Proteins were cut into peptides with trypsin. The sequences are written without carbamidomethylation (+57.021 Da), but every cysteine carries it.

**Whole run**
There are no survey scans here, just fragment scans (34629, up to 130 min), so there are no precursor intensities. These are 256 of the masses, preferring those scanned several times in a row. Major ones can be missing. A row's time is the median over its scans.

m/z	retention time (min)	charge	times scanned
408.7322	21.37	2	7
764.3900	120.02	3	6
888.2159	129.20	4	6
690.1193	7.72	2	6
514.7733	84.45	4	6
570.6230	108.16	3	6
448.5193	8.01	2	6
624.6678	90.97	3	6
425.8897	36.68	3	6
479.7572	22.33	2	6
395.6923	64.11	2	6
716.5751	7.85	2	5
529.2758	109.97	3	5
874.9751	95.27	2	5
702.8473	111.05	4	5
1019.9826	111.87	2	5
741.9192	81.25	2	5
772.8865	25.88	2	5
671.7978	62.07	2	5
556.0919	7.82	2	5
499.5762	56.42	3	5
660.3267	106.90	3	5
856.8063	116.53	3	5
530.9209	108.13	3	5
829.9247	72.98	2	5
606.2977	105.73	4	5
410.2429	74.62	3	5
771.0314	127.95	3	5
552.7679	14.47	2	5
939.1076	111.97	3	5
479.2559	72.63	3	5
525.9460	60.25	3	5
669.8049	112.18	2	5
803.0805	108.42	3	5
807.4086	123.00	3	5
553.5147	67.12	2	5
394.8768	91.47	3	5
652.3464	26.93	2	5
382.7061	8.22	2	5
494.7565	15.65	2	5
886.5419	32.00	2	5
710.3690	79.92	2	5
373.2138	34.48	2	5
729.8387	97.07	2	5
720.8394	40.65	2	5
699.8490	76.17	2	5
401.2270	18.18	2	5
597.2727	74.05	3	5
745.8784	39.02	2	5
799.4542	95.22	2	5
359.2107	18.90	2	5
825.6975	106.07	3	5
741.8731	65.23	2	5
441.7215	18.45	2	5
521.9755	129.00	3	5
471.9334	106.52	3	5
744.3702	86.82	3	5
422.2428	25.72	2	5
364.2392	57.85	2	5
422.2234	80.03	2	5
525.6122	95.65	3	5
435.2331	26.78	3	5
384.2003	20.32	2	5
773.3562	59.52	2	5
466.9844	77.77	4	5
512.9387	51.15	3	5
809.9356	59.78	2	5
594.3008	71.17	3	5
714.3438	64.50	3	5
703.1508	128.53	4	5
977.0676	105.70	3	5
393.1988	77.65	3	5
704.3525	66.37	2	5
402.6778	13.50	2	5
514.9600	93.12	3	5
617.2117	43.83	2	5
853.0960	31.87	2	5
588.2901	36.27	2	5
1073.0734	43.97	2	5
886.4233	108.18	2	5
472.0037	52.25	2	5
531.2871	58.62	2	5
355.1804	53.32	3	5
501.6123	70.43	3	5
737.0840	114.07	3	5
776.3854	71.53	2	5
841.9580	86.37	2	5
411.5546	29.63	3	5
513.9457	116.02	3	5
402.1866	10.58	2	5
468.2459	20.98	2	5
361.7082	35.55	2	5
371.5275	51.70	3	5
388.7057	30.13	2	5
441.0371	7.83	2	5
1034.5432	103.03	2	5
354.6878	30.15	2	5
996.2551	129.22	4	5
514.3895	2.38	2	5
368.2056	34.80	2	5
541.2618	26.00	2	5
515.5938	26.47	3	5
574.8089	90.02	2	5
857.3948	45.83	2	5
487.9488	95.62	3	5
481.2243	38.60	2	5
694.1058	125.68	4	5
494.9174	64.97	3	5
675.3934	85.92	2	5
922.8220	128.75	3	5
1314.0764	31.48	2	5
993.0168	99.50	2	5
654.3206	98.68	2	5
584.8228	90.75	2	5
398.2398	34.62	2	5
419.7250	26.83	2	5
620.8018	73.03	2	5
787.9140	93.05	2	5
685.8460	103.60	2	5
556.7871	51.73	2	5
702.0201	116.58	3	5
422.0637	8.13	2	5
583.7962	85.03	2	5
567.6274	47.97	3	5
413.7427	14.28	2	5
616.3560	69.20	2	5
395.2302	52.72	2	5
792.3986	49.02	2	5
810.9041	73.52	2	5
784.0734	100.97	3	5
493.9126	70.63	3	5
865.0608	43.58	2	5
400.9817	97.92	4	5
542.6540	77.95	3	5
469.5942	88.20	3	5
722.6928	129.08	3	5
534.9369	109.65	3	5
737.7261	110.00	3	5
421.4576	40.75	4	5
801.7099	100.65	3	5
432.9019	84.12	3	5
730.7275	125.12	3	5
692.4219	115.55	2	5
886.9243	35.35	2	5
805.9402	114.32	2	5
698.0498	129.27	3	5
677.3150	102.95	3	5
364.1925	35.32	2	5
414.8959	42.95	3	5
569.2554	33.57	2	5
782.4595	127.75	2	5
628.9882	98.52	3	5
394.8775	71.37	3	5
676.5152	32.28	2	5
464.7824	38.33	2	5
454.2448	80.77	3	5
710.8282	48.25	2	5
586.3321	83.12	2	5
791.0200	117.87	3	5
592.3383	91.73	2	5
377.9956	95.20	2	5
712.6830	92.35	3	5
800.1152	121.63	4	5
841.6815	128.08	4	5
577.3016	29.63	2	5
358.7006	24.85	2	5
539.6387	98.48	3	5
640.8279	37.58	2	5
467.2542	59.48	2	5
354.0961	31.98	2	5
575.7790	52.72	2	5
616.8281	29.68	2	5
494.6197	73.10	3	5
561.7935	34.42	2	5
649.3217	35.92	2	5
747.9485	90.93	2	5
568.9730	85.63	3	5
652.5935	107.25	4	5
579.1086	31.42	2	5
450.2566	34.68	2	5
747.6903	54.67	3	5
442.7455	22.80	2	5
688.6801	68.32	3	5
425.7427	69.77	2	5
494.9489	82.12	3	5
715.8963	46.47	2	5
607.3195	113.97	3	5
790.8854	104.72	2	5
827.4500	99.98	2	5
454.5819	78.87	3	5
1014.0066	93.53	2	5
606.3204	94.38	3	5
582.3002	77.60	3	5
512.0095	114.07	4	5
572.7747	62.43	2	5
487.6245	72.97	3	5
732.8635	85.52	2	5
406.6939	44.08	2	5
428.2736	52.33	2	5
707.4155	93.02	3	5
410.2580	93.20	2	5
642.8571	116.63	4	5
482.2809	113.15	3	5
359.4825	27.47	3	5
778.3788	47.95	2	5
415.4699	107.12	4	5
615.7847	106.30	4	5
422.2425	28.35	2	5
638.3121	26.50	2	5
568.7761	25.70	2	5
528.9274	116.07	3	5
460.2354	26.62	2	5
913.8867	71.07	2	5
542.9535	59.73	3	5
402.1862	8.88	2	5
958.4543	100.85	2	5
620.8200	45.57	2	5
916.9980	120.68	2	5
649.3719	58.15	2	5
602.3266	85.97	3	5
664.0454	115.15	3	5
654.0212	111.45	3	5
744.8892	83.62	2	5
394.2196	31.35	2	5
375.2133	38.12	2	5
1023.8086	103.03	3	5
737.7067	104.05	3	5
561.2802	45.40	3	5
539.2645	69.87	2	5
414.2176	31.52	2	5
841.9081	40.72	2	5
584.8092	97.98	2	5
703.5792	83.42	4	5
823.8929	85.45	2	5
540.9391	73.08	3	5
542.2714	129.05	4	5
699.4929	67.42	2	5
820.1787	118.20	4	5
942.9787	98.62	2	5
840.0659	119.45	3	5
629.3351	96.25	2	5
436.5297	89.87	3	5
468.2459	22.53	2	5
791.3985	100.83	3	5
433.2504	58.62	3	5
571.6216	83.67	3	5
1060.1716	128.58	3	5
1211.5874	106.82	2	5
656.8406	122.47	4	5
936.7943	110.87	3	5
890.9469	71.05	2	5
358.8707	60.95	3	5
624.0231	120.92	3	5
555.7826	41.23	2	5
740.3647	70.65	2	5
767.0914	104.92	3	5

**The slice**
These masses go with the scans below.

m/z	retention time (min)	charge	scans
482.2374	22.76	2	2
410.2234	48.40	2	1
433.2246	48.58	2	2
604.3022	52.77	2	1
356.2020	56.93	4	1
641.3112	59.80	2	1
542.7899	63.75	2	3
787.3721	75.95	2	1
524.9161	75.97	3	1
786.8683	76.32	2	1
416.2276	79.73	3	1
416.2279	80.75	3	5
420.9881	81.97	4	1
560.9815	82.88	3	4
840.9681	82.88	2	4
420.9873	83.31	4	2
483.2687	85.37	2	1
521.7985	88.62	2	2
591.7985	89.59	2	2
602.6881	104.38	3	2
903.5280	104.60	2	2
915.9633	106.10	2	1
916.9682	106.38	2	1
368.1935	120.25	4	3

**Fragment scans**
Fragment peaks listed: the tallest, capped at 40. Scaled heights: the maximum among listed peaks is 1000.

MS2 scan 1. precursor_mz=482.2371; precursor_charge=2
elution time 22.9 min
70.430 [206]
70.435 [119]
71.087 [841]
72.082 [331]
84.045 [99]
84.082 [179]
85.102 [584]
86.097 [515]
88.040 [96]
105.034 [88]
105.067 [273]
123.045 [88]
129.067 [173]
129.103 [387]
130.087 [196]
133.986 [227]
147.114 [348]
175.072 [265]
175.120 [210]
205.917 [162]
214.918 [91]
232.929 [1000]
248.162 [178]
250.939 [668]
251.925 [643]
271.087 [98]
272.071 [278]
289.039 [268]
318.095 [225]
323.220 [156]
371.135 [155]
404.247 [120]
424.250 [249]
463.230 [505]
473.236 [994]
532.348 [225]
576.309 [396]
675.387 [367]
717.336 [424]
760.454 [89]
Peak identities: 175.120: y1 +R, 463.230: y4 +SNS, 576.309: y5 +I, 675.387: y6 +V, 271.087: b2-H2O, 272.071: b2-NH3, 371.135: b3-NH3, 473.236: precursor-H2O++, 72.082: Imm-V, 84.045: Imm-Q-NH3, 86.097: Imm-L/I
Peptide matches:
1. QCVISNSR	almost certain

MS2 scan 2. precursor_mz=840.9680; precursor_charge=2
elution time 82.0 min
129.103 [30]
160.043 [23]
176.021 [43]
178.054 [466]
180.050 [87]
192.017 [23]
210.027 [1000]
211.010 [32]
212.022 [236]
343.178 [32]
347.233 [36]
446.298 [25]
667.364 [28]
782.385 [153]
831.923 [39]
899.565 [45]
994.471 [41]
Peak identities: 347.233: y3 +SLK, 446.298: y4 +V, 899.565: y8, 343.178: b3 +RGE, 667.364: b6 +PVQ, 782.385: b7 +D, 994.471: b9 +PD, 129.103: y1-H2O
Peptide matches:
1. RGEPVQDPDKIVSLK	highly likely

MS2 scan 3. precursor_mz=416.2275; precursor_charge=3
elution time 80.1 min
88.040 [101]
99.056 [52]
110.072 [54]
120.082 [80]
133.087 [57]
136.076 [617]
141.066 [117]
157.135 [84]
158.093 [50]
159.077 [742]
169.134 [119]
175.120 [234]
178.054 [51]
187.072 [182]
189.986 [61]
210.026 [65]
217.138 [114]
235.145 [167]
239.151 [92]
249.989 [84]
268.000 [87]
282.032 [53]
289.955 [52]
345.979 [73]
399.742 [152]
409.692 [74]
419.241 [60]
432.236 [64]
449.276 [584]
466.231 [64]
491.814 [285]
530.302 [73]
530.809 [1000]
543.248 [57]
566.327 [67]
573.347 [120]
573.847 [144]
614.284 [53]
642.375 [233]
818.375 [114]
Peak identities: 175.120: y1 +R, 432.236: y3 +AW, 642.375: y5 +PI, 399.742: y6++ +R, 449.276: y7++ +V, 530.809: y8++ +Y, 566.327: y9++ +A, 187.072: b2 +DA, 158.093: y1-NH3, 88.040: a1, 159.077: a2, 419.241: int. YVR, 136.076: Imm-Y
Peptide matches:
1. DAYVRPIAWR	almost certain

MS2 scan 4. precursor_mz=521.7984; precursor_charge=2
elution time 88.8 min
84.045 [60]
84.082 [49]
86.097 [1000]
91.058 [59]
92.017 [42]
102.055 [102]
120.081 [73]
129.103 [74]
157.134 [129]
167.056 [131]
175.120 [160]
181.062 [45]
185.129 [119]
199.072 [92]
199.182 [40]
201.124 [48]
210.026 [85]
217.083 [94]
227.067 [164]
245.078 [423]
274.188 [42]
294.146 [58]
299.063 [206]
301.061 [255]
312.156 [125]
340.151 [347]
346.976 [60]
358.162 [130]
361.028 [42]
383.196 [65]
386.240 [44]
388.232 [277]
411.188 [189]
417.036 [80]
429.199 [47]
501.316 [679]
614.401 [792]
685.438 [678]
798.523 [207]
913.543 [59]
Peak identities: 175.120: y1 +R, 274.188: y2 +V, 388.232: y3 +N, 501.316: y4 +L, 614.401: y5 +L, 685.438: y6 +A, 798.523: y7 +L, 913.543: y8 +D, 245.078: b2 +ED, 358.162: b3 +L, 429.199: b4 +A, 227.067: b2-H2O, 340.151: b3-H2O, 411.188: b4-H2O, 102.055: a1, 217.083: a2, 157.134: int. LA-CO, 185.129: int. LA, 84.045: Imm-E-H2O, 86.097: Imm-L/I
Peptide matches:
1. EDLALLNVR	almost certain

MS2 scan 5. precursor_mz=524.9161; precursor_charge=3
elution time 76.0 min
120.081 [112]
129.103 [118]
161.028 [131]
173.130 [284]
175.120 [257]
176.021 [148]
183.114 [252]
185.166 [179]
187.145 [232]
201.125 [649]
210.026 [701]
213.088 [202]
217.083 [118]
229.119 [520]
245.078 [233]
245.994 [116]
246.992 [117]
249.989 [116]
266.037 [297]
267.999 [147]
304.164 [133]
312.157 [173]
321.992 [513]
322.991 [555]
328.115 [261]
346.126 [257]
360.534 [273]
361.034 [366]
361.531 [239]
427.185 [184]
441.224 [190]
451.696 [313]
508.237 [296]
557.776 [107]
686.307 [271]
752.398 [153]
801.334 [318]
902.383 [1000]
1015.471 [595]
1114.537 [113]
Peak identities: 175.120: y1 +R, 304.164: y2 +E, 441.224: y3 +H, 686.307: y5 +NM, 801.334: y6 +D, 902.383: y7 +T, 451.696: y7++, 1015.471: y8 +I, 508.237: y8++, 1114.537: y9 +V, 557.776: y9++, 229.119: b2 +LD, 201.125: a2, 217.083: int. TD, 245.078: int. DE, 328.115: int. DET-H2O, 346.126: int. DET
Peptide matches:
1. LDETVITDNMHER	almost certain

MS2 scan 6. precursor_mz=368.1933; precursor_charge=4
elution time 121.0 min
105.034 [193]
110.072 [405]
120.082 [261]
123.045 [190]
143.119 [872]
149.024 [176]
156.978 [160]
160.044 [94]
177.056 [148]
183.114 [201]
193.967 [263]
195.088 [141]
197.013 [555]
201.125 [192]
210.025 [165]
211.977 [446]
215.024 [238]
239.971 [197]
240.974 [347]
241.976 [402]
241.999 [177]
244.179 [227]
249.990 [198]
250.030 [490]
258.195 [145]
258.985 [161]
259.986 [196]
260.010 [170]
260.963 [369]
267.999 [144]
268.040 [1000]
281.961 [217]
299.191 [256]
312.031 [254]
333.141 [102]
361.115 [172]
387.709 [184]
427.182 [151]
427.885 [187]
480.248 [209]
Peak identities: 480.248: y4, 143.119: a2, 110.072: Imm-H, 120.082: Imm-F
Peptide matches:
1. GIEVGHIFHFGEK	about even

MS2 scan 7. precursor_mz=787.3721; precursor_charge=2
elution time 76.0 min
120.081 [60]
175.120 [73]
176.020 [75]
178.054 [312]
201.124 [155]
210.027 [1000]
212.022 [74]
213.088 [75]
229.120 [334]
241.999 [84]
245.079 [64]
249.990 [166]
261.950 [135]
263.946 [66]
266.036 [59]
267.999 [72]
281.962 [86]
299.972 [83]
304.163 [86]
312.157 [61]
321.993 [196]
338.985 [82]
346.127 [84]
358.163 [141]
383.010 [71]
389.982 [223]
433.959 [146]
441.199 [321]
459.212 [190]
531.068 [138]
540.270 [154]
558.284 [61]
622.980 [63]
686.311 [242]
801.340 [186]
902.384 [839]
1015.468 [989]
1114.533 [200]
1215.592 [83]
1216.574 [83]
Peak identities: 175.120: y1 +R, 304.163: y2 +E, 686.311: y5 +NMH, 801.340: y6 +D, 902.384: y7 +T, 1015.468: y8 +I, 1114.533: y9 +V, 1215.592: y10 +T, 229.120: b2 +LD, 358.163: b3 +E, 459.212: b4 +T, 558.284: b5 +V, 441.199: b4-H2O, 540.270: b5-H2O, 201.124: a2, 245.079: int. DE, 346.127: int. DET
Peptide matches:
1. LDETVITDNMHER with an M+1 precursor	almost certain

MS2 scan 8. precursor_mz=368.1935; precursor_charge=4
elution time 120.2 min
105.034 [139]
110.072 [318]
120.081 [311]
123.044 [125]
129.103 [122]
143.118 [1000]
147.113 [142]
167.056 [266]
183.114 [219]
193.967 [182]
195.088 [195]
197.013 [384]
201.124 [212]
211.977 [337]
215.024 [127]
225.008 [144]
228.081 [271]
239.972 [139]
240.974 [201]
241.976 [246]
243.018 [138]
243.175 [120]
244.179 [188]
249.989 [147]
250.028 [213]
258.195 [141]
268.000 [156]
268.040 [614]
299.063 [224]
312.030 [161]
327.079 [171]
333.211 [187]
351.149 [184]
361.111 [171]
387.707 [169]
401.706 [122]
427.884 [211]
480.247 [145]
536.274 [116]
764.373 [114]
Peak identities: 147.113: y1 +K, 480.247: y4 +FGE, 764.373: y6 +FH, 536.274: y9++ +GHI, 129.103: y1-H2O, 143.118: a2, 110.072: Imm-H, 120.081: Imm-F
Peptide matches:
1. GIEVGHIFHFGEK	highly likely

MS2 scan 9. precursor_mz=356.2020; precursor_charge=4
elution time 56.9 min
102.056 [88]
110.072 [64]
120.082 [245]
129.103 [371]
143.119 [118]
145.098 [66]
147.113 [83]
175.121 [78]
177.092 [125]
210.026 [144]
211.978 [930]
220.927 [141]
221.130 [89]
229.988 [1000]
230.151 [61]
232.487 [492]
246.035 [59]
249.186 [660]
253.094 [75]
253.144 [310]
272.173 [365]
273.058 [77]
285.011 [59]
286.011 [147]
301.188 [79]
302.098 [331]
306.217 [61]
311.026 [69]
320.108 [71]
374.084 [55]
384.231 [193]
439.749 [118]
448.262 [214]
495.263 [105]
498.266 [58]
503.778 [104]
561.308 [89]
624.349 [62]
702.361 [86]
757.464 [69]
Peak identities: 175.121: y1 +R, 272.173: y2 +P, 498.266: y4 +PE, 384.231: y6++ +IR, 448.262: y7++ +Q, 561.308: y9++ +PE, 230.151: b2 +TK, 301.188: b3 +A, 624.349: b11++, 439.749: y7-NH3++, 503.778: y8-H2O++, 102.056: Imm-E
Peptide matches:
1. TKAPEQIRPEPR	almost certain

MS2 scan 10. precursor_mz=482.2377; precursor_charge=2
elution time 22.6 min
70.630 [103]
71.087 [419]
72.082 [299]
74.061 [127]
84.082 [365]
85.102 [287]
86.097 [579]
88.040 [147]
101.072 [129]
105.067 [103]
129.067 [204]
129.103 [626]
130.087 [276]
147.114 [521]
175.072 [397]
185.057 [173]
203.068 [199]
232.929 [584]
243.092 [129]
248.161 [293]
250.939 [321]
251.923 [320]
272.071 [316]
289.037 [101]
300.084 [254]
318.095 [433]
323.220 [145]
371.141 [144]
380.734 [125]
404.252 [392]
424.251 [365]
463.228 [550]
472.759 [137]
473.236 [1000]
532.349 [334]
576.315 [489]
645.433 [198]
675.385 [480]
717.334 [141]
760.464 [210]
Same precursor as scan 1 and at about the same time. Shared peaks include scan 1's y4, y5 and y6.
Peak identities: 463.228: y4, 576.315: y5 +I, 675.385: y6 +V, 272.071: b2-NH3, 371.141: b3-NH3, 101.072: a1, 473.236: precursor-H2O++, 72.082: Imm-V, 86.097: Imm-L/I
Peptide matches:
1. QCVISNSR	highly likely

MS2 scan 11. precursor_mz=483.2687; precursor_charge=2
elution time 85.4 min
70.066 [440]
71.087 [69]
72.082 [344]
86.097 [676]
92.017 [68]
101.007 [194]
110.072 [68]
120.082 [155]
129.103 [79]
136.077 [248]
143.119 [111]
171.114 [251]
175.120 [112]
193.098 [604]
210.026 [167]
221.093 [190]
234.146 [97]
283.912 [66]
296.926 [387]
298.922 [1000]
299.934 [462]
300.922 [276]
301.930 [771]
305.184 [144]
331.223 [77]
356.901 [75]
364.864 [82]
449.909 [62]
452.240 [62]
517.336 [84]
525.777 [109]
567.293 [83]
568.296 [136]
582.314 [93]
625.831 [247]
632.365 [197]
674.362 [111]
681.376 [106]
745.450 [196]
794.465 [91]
Peak identities: 234.146: y2 +SK, 305.184: y3 +A, 517.336: y5 +LV, 632.365: y6 +D, 745.450: y7 +L, 221.093: b2 +GY, 129.103: y1-H2O, 193.098: a2, 72.082: Imm-V, 86.097: Imm-L/I, 136.077: Imm-Y
Peptide matches:
1. GYLDLVASK	almost certain

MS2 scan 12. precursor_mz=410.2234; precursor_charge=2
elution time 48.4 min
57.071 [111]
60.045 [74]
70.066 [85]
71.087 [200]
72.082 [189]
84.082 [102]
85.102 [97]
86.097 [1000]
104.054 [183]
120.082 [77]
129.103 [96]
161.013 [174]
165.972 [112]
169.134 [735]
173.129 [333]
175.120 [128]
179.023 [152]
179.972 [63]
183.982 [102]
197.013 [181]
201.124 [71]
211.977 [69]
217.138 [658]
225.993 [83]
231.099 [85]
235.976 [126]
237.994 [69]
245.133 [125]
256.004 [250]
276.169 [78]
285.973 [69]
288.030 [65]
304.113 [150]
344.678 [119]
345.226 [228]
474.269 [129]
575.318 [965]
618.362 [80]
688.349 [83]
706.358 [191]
Peak identities: 175.120: y1 +R, 345.226: y3 +IG, 474.269: y4 +E, 575.318: y5 +T, 706.358: y6 +M, 245.133: b2 +LM, 688.349: y6-H2O, 344.678: y6-H2O++, 217.138: a2, 231.099: int. TE, 86.097: Imm-L/I, 104.054: Imm-M
Peptide matches:
1. LMTEIGR	almost certain

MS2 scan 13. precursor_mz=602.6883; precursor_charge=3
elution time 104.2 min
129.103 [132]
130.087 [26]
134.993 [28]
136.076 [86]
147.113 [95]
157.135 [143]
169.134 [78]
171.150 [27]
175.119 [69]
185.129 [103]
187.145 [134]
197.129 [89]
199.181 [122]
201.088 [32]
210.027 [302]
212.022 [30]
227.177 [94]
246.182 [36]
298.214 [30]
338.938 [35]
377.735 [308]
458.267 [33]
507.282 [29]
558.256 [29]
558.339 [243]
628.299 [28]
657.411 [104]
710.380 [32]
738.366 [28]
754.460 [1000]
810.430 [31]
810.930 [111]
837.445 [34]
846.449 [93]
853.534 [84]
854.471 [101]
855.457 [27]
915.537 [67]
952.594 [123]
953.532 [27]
Peak identities: 175.119: y1 +R, 558.339: y5, 657.411: y6 +V, 754.460: y7 +P, 377.735: y7++, 853.534: y8 +V, 952.594: y9 +V, 227.177: b2 +LL, 298.214: b3 +A, 854.471: b8, 953.532: b9 +V, 738.366: b7-NH3, 837.445: b8-NH3, 199.181: a2, 157.135: int. LA-CO, 169.134: int. VP-CO, 185.129: int. LA, 197.129: int. VP
Peptide matches:
1. LLAVDNEVVVPVGQVVR	almost certain

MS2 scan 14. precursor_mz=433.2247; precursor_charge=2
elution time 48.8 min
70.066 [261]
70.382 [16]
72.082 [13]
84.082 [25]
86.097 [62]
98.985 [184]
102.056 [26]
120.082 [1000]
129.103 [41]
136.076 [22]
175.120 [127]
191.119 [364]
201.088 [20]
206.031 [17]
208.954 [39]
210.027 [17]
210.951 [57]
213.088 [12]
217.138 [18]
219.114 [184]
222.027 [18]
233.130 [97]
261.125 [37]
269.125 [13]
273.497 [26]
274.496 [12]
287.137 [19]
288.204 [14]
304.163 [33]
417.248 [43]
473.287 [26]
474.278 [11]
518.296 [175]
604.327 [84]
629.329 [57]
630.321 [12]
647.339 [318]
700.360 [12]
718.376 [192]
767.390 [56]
Peak identities: 175.120: y1 +R, 304.163: y2 +E, 417.248: y3 +L, 518.296: y4 +T, 647.339: y5 +E, 718.376: y6 +A, 219.114: b2 +FA, 287.137: y2-NH3, 629.329: y5-H2O, 700.360: y6-H2O, 191.119: a2, 201.088: int. AE, 86.097: Imm-L/I, 102.056: Imm-E, 120.082: Imm-F
Peptide matches:
1. FAETLER	almost certain

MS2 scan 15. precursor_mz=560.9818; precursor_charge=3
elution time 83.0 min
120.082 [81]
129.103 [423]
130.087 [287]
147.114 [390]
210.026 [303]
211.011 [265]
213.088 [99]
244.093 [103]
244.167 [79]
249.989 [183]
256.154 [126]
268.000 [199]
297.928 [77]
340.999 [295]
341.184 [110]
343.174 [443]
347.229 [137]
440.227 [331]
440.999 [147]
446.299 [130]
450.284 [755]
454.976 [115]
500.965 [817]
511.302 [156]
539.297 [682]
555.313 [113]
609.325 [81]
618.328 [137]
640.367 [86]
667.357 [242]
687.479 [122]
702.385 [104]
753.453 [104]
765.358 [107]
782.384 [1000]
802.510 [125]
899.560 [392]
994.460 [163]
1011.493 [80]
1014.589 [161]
The same neutral mass as scan 2, at another charge. The peaks in common include that scan's b3, b6, b7, b9, y3, y4 and y8.
Peak identities: 147.114: y1 +K, 347.229: y3 +SL, 446.299: y4 +V, 687.479: y6 +KI, 802.510: y7 +D, 899.560: y8 +P, 450.284: y8++, 1014.589: y9 +D, 343.174: b3 +RGE, 440.227: b4 +P, 539.297: b5 +V, 667.357: b6 +Q, 782.384: b7 +D, 994.460: b9 +PD, 618.328: b11++ +KI, 129.103: y1-H2O, 130.087: y1-NH3, 765.358: b7-NH3, 609.325: b11-H2O++, 511.302: a5, 555.313: precursor-NH3+++, 213.088: int. DP, 244.093: int. QD, 341.184: int. PDK, 640.367: int. PDKIVS
Peptide matches:
1. RGEPVQDPDKIVSLK	almost certain

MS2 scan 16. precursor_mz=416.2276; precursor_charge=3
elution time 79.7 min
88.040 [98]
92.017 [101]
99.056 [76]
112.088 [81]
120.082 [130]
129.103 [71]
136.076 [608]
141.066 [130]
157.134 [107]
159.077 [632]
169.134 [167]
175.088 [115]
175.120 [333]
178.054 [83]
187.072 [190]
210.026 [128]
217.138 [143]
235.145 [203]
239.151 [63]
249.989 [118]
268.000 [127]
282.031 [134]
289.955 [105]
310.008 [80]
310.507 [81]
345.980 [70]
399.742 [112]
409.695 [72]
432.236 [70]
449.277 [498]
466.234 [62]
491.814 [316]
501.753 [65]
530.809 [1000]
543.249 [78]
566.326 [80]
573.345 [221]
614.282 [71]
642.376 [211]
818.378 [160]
Same precursor as scan 3 and at about the same time. Recurring here: scan 3's b2, y1, y3, y5, y6++, y7++, y8++ and y9++.
Peak identities: 175.120: y1 +R, 432.236: y3 +AW, 642.376: y5 +PI, 399.742: y6++ +R, 449.277: y7++ +V, 530.809: y8++ +Y, 566.326: y9++ +A, 187.072: b2 +DA, 88.040: a1, 159.077: a2, 112.088: Imm-R-NH3, 136.076: Imm-Y
Peptide matches:
1. DAYVRPIAWR	almost certain

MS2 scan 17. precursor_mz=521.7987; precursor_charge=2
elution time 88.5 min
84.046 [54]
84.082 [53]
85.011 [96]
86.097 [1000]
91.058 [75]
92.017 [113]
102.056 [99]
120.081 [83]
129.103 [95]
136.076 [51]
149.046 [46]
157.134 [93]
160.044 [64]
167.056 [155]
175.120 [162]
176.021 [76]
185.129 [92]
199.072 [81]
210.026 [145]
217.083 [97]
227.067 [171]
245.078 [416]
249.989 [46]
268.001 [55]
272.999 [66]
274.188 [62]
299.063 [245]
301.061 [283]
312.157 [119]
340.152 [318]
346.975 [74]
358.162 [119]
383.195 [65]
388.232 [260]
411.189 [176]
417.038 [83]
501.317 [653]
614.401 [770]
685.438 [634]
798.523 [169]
Same precursor as scan 4 and at about the same time. Recurring here: scan 4's b3, y1, y2, y3, y4, y5, y6 and y7.
Peak identities: 175.120: y1 +R, 274.188: y2 +V, 388.232: y3 +N, 501.317: y4 +L, 614.401: y5 +L, 685.438: y6 +A, 798.523: y7 +L, 245.078: b2 +ED, 358.162: b3 +L, 227.067: b2-H2O, 340.152: b3-H2O, 411.189: b4-H2O, 102.056: a1, 217.083: a2, 157.134: int. LA-CO, 185.129: int. LA, 84.046: Imm-E-H2O, 86.097: Imm-L/I
Peptide matches:
1. EDLALLNVR	almost certain

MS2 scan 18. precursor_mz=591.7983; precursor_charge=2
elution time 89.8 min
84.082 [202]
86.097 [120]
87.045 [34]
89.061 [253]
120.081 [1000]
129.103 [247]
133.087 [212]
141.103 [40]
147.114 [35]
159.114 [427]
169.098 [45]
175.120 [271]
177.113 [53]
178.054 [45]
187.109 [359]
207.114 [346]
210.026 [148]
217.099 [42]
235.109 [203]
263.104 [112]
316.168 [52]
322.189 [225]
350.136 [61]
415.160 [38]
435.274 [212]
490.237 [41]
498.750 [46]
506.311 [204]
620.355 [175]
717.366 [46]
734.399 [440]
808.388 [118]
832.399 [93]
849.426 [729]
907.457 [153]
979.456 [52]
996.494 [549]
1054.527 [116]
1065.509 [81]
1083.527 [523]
Peak identities: 175.120: y1 +R, 322.189: y2 +F, 435.274: y3 +L, 506.311: y4 +A, 620.355: y5 +N, 734.399: y6 +N, 849.426: y7 +D, 996.494: y8 +F, 498.750: y8++, 1083.527: y9 +S, 187.109: b2 +VS, 717.366: y6-NH3, 832.399: y7-NH3, 490.237: y8-NH3++, 1065.509: y9-H2O, 169.098: b2-H2O, 316.168: b3-H2O, 159.114: a2, 207.114: int. SF-CO, 217.099: int. SF-H2O, 235.109: int. SF, 263.104: int. FD, 350.136: int. SFD, 415.160: int. DNNA, 86.097: Imm-L/I, 120.081: Imm-F
Peptide matches:
1. VSFDNNALFR	almost certain

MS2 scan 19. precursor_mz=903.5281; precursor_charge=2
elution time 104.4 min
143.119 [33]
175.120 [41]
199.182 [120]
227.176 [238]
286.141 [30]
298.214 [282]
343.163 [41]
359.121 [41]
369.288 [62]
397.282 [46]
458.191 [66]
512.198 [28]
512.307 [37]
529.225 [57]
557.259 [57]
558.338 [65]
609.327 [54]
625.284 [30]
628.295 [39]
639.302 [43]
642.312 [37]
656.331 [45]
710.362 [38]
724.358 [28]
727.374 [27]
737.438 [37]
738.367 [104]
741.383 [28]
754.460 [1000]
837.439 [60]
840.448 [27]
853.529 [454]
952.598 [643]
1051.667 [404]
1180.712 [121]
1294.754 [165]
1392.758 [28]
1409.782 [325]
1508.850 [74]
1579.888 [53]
The same neutral mass as scan 13, in a different charge state and at about the same time. Shared peaks include that scan's b2, b3, y1, y5, y7, y8 and y9.
Peak identities: 175.120: y1 +R, 558.338: y5, 754.460: y7 +PV, 853.529: y8 +V, 952.598: y9 +V, 1051.667: y10 +V, 1180.712: y11 +E, 1294.754: y12 +N, 1409.782: y13 +D, 1508.850: y14 +V, 1579.888: y15 +A, 227.176: b2 +LL, 298.214: b3 +A, 397.282: b4 +V, 512.307: b5 +D, 737.438: y7-NH3, 1392.758: y13-NH3, 609.327: b6-NH3, 738.367: b7-NH3, 837.439: b8-NH3, 199.182: a2, 369.288: a4, 286.141: int. AVD, 343.163: int. NEV, 359.121: int. DNE, 458.191: int. VDNE
Peptide matches:
1. LLAVDNEVVVPVGQVVR	almost certain

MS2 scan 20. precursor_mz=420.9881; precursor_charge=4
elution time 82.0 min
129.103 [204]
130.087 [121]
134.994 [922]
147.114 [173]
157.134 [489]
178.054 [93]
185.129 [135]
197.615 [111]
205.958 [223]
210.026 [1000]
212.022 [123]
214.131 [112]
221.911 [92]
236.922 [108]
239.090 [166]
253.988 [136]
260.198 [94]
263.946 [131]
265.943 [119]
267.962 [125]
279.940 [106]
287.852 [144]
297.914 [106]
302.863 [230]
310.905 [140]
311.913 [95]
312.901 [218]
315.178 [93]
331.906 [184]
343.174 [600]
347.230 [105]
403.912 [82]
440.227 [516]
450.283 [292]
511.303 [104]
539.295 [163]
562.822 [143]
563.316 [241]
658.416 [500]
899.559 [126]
Same neutral mass as scan 15, in a different charge state. The peaks in common include that scan's b3, b4, b5, y1, y3, y8 and y8++.
Peak identities: 147.114: y1 +K, 260.198: y2 +L, 347.230: y3 +S, 899.559: y8, 450.283: y8++, 214.131: b2 +RG, 343.174: b3 +E, 440.227: b4 +P, 539.295: b5 +V, 129.103: y1-H2O, 130.087: y1-NH3, 562.822: y10-H2O++, 563.316: y10-NH3++, 315.178: a3, 511.303: a5
Peptide matches:
1. RGEPVQDPDKIVSLK	almost certain

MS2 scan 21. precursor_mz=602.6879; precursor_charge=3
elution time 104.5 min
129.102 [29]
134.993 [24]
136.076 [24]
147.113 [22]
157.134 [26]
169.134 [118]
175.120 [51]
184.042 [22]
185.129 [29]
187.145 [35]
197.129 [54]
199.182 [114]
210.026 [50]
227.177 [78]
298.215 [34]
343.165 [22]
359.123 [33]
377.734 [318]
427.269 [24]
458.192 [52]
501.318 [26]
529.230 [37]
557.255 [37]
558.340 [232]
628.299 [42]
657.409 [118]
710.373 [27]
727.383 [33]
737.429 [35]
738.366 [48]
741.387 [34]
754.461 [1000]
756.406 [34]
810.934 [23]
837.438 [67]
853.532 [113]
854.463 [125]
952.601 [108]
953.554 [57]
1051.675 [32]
The same neutral mass as scan 19, in a different charge state and at about the same time. The peaks in common include that scan's b2, b3, y1, y5, y7, y8, y9 and y10.
Peak identities: 175.120: y1 +R, 501.318: y4 +QVV, 558.340: y5 +G, 657.409: y6 +V, 754.461: y7 +P, 377.734: y7++, 853.532: y8 +V, 427.269: y8++, 952.601: y9 +V, 1051.675: y10 +V, 227.177: b2 +LL, 298.215: b3 +A, 854.463: b8, 737.429: y7-NH3, 738.366: b7-NH3, 837.438: b8-NH3, 199.182: a2, 157.134: int. LA-CO, 169.134: int. VP-CO, 185.129: int. LA, 197.129: int. VP, 343.165: int. NEV, 359.123: int. DNE, 458.192: int. VDNE
Peptide matches:
1. LLAVDNEVVVPVGQVVR	almost certain

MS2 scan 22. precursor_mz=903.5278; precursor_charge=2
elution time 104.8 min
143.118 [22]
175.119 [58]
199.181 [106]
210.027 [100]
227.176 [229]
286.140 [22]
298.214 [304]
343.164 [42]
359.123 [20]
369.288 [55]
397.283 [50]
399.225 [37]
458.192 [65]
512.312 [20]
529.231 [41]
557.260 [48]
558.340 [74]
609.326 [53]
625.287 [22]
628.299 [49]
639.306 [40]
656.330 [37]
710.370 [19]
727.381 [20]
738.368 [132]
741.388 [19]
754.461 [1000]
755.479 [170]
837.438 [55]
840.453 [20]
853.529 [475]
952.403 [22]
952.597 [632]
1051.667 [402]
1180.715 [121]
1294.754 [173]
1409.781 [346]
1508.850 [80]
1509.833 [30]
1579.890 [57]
The same precursor as scan 19 and at about the same time. Recurring here: scan 19's y8, y9, y10, y11, y12, y13, y14 and y15.
Peak identities: 175.119: y1 +R, 558.340: y5, 754.461: y7 +PV, 853.529: y8 +V, 952.597: y9 +V, 1051.667: y10 +V, 1180.715: y11 +E, 1294.754: y12 +N, 1409.781: y13 +D, 1508.850: y14 +V, 1579.890: y15 +A, 227.176: b2 +LL, 298.214: b3 +A, 397.283: b4 +V, 512.312: b5 +D, 609.326: b6-NH3, 738.368: b7-NH3, 837.438: b8-NH3, 199.181: a2, 369.288: a4, 286.140: int. AVD, 343.164: int. NEV, 359.123: int. DNE, 399.225: int. LAVD, 458.192: int. VDNE
Peptide matches:
1. LLAVDNEVVVPVGQVVR	almost certain

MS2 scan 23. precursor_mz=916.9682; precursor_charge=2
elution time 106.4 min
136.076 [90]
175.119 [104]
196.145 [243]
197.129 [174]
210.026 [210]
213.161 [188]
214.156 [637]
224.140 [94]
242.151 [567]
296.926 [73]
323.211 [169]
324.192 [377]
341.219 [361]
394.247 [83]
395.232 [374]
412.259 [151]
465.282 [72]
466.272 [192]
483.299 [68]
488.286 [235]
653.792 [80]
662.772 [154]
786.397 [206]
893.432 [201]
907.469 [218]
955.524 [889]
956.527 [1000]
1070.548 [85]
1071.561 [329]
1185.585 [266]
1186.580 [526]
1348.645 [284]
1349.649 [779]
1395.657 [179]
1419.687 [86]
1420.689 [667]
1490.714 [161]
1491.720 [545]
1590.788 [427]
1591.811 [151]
Peak identities: 175.119: y1 +R, 488.286: y4 +ELA, 955.524: y9, 1070.548: y10 +D, 1185.585: y11 +D, 1348.645: y12 +Y, 1419.687: y13 +A, 1490.714: y14 +A, 242.151: b2 +QI, 341.219: b3 +V, 412.259: b4 +A, 483.299: b5 +A, 786.397: y15-H2O++, 224.140: b2-H2O, 323.211: b3-H2O, 324.192: b3-NH3, 394.247: b4-H2O, 395.232: b4-NH3, 465.282: b5-H2O, 466.272: b5-NH3, 214.156: a2, 907.469: precursor-NH3++, 213.161: int. IV, 136.076: Imm-Y, 956.527: y9 M+1, 1186.580: y11 M+1, 1349.649: y12 M+1, 1420.689: y13 M+1, 1491.720: y14 M+1
Peptide matches:
1. QIVAAYDDPAALDELAR with an M+2 precursor	almost certain

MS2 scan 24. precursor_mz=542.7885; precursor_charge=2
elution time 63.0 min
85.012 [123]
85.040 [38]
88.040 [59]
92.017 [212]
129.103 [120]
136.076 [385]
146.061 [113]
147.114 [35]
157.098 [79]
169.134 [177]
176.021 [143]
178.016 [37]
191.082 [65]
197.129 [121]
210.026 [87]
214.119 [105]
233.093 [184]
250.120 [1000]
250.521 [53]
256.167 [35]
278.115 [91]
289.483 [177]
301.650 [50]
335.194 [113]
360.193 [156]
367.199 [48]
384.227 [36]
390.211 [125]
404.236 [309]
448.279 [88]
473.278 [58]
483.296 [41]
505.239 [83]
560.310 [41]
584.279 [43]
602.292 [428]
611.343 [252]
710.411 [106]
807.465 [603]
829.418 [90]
Peak identities: 147.114: y1 +K, 335.194: y3 +ST, 448.279: y4 +L, 611.343: y5 +Y, 710.411: y6 +V, 807.465: y7 +P, 404.236: y7++, 278.115: b2 +NY, 129.103: y1-H2O, 250.120: a2, 169.134: int. PV-CO, 197.129: int. PV, 360.193: int. YPV, 473.278: int. PVYL, 560.310: int. PVYLS, 136.076: Imm-Y
Peptide matches:
1. NYPVYLSTK	almost certain

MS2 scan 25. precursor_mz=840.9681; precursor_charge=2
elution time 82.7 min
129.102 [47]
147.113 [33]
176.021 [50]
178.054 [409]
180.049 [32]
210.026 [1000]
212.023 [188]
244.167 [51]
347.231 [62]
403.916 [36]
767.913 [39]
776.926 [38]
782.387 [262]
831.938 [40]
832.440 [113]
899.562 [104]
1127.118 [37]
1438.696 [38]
Same precursor as scan 2. Shared peaks include scan 2's b7, y3 and y8.
Peak identities: 147.113: y1 +K, 347.231: y3 +SL, 899.562: y8, 782.387: b7, 767.913: b14++, 129.102: y1-H2O
Peptide matches:
1. RGEPVQDPDKIVSLK	about even

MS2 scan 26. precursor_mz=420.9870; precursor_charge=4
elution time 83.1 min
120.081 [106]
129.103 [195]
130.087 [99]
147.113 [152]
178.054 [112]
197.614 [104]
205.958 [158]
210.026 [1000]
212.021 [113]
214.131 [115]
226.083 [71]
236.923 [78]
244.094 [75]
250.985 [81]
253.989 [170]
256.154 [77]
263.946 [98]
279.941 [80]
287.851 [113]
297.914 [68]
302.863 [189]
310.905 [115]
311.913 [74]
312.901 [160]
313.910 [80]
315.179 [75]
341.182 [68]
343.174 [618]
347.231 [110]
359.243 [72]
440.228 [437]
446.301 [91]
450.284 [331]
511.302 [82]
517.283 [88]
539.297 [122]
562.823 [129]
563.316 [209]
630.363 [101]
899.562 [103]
The same neutral mass as scan 2, at another charge. Recurring here: scan 2's b3, y3, y4 and y8.
Peak identities: 147.113: y1 +K, 347.231: y3 +SL, 446.301: y4 +V, 899.562: y8, 450.284: y8++, 214.131: b2 +RG, 343.174: b3 +E, 440.228: b4 +P, 539.297: b5 +V, 129.103: y1-H2O, 130.087: y1-NH3, 562.823: y10-H2O++, 563.316: y10-NH3++, 315.179: a3, 511.302: a5, 244.094: int. QD, 341.182: int. PDK
Peptide matches:
1. RGEPVQDPDKIVSLK	almost certain

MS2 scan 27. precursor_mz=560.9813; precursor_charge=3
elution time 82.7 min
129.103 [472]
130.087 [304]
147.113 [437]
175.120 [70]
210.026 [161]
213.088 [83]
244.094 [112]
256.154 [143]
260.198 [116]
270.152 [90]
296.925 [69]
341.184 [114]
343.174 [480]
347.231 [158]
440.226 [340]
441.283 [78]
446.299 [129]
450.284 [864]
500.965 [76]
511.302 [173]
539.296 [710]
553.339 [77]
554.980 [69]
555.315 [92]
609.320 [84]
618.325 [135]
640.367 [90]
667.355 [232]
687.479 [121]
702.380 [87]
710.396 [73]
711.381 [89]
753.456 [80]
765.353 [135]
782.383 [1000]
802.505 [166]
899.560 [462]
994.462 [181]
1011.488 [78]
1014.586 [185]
Same neutral mass as scan 2, at another charge. Shared peaks include scan 2's b3, b6, b7, b9, y3, y4 and y8.
Peak identities: 147.113: y1 +K, 260.198: y2 +L, 347.231: y3 +S, 446.299: y4 +V, 687.479: y6 +KI, 802.505: y7 +D, 899.560: y8 +P, 450.284: y8++, 1014.586: y9 +D, 343.174: b3 +RGE, 440.226: b4 +P, 539.296: b5 +V, 270.152: b5++, 667.355: b6 +Q, 782.383: b7 +D, 994.462: b9 +PD, 618.325: b11++ +KI, 711.381: b13++ +VS, 129.103: y1-H2O, 130.087: y1-NH3, 441.283: y8-H2O++, 765.353: b7-NH3, 609.320: b11-H2O++, 511.302: a5, 554.980: precursor-H2O+++, 213.088: int. DP, 244.094: int. QD, 341.184: int. PDK, 553.339: int. PDKIV, 640.367: int. PDKIVS, 555.315: precursor-H2O+++ M+1
Peptide matches:
1. RGEPVQDPDKIVSLK	almost certain

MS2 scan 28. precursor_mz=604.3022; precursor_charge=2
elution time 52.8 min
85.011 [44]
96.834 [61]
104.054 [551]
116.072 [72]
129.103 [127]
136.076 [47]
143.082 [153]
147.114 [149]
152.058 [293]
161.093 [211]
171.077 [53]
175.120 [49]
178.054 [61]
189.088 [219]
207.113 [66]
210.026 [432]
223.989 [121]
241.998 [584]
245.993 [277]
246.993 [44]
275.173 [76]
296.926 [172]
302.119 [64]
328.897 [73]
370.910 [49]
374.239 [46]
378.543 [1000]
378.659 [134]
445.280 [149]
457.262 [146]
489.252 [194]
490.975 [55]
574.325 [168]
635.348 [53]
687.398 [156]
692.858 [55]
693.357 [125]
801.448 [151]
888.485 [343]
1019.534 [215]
Peak identities: 147.114: y1 +K, 275.173: y2 +Q, 374.239: y3 +V, 445.280: y4 +A, 574.325: y5 +E, 687.398: y6 +L, 801.448: y7 +N, 888.485: y8 +S, 1019.534: y9 +M, 189.088: b2 +ST, 129.103: y1-H2O, 171.077: b2-H2O, 302.119: b3-H2O, 161.093: a2, 104.054: Imm-M
Peptide matches:
1. STMSNLEAVQK	almost certain

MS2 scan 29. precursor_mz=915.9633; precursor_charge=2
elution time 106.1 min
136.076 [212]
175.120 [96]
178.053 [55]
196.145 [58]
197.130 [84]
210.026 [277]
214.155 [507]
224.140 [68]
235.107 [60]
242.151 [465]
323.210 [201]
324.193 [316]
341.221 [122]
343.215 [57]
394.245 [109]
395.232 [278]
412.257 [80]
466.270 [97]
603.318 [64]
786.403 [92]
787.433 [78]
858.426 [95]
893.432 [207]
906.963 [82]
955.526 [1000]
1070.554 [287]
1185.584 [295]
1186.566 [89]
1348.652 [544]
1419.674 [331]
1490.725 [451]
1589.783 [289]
Peak identities: 175.120: y1 +R, 603.318: y5, 787.433: y7 +AL, 955.526: y9 +PA, 1070.554: y10 +D, 1185.584: y11 +D, 1348.652: y12 +Y, 1419.674: y13 +A, 1490.725: y14 +A, 1589.783: y15 +V, 242.151: b2 +QI, 341.221: b3 +V, 412.257: b4 +A, 786.403: y15-H2O++, 224.140: b2-H2O, 323.210: b3-H2O, 324.193: b3-NH3, 394.245: b4-H2O, 395.232: b4-NH3, 466.270: b5-NH3, 214.155: a2, 906.963: precursor-H2O++, 235.107: int. AY, 136.076: Imm-Y
Peptide matches:
1. QIVAAYDDPAALDELAR	almost certain

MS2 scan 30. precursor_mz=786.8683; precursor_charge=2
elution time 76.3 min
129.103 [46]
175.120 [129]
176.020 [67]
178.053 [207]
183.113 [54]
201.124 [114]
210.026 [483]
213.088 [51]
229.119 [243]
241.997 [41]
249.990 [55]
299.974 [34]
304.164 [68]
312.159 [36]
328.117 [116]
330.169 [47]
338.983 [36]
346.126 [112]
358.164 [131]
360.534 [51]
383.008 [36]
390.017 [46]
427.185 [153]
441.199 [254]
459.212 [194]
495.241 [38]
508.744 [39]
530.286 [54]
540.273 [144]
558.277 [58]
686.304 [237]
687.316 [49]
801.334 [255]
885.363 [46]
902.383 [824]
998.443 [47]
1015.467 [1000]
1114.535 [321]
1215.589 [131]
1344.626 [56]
Same neutral mass as scan 5, at another charge and at about the same time. The peaks in common include that scan's b2, y1, y2, y5, y6, y7, y8 and y9.
Peak identities: 175.120: y1 +R, 304.164: y2 +E, 686.304: y5 +NMH, 801.334: y6 +D, 902.383: y7 +T, 1015.467: y8 +I, 1114.535: y9 +V, 1215.589: y10 +T, 1344.626: y11 +E, 229.119: b2 +LD, 358.164: b3 +E, 459.212: b4 +T, 558.277: b5 +V, 885.363: y7-NH3, 998.443: y8-NH3, 441.199: b4-H2O, 540.273: b5-H2O, 201.124: a2, 330.169: a3, 530.286: a5, 328.117: int. DET-H2O, 346.126: int. DET
Peptide matches:
1. LDETVITDNMHER	almost certain

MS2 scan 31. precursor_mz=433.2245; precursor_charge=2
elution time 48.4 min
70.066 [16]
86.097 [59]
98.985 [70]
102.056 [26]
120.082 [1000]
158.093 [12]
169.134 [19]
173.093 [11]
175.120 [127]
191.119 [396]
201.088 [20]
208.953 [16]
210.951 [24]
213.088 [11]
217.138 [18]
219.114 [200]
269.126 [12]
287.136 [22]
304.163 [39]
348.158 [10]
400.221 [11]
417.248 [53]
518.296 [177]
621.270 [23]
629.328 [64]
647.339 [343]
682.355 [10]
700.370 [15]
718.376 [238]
Same precursor as scan 14 and at about the same time. Recurring here: scan 14's b2, y1, y2, y3, y4, y5 and y6.
Peak identities: 175.120: y1 +R, 304.163: y2 +E, 417.248: y3 +L, 518.296: y4 +T, 647.339: y5 +E, 718.376: y6 +A, 219.114: b2 +FA, 348.158: b3 +E, 158.093: y1-NH3, 287.136: y2-NH3, 400.221: y3-NH3, 629.328: y5-H2O, 700.370: y6-H2O, 191.119: a2, 173.093: int. AE-CO, 201.088: int. AE, 86.097: Imm-L/I, 102.056: Imm-E, 120.082: Imm-F
Peptide matches:
1. FAETLER	almost certain

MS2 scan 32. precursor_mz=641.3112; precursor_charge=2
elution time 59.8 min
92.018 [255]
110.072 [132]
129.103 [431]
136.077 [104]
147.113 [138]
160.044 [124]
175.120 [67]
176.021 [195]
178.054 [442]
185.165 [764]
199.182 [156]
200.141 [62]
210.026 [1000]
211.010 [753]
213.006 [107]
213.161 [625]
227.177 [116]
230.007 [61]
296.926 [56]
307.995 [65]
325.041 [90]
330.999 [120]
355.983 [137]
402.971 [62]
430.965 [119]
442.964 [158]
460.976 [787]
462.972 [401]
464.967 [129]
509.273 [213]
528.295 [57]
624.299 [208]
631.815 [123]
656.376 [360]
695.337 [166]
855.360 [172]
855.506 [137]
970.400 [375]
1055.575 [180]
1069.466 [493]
Peak identities: 147.113: y1 +K, 509.273: y5, 624.299: y6 +N(+0.98), 695.337: y7 +A, 970.400: y9 +DC, 1069.466: y10 +V, 213.161: b2 +IV, 129.103: y1-H2O, 185.165: a2, 136.077: Imm-Y
Peptide matches:
1. IVVDCAN(+0.98)GAAYK	almost certain

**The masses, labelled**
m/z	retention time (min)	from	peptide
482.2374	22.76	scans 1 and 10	QCVISNSR
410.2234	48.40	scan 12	LMTEIGR
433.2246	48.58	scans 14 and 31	FAETLER
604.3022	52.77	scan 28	STMSNLEAVQK
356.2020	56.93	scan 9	TKAPEQIRPEPR
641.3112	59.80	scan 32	IVVDCAN(+0.98)GAAYK
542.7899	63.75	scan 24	NYPVYLSTK
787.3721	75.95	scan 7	LDETVITDNMHER with an M+1 precursor
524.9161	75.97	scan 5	LDETVITDNMHER
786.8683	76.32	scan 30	LDETVITDNMHER
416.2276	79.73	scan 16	DAYVRPIAWR
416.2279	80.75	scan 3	DAYVRPIAWR
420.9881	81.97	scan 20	RGEPVQDPDKIVSLK
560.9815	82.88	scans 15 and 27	RGEPVQDPDKIVSLK
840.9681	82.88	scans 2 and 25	RGEPVQDPDKIVSLK
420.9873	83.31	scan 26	RGEPVQDPDKIVSLK
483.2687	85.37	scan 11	GYLDLVASK
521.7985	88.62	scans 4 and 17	EDLALLNVR
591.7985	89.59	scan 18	VSFDNNALFR
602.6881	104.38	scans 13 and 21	LLAVDNEVVVPVGQVVR
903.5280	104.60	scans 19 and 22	LLAVDNEVVVPVGQVVR
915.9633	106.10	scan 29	QIVAAYDDPAALDELAR
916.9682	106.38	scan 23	QIVAAYDDPAALDELAR with an M+2 precursor
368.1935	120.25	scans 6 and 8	GIEVGHIFHFGEK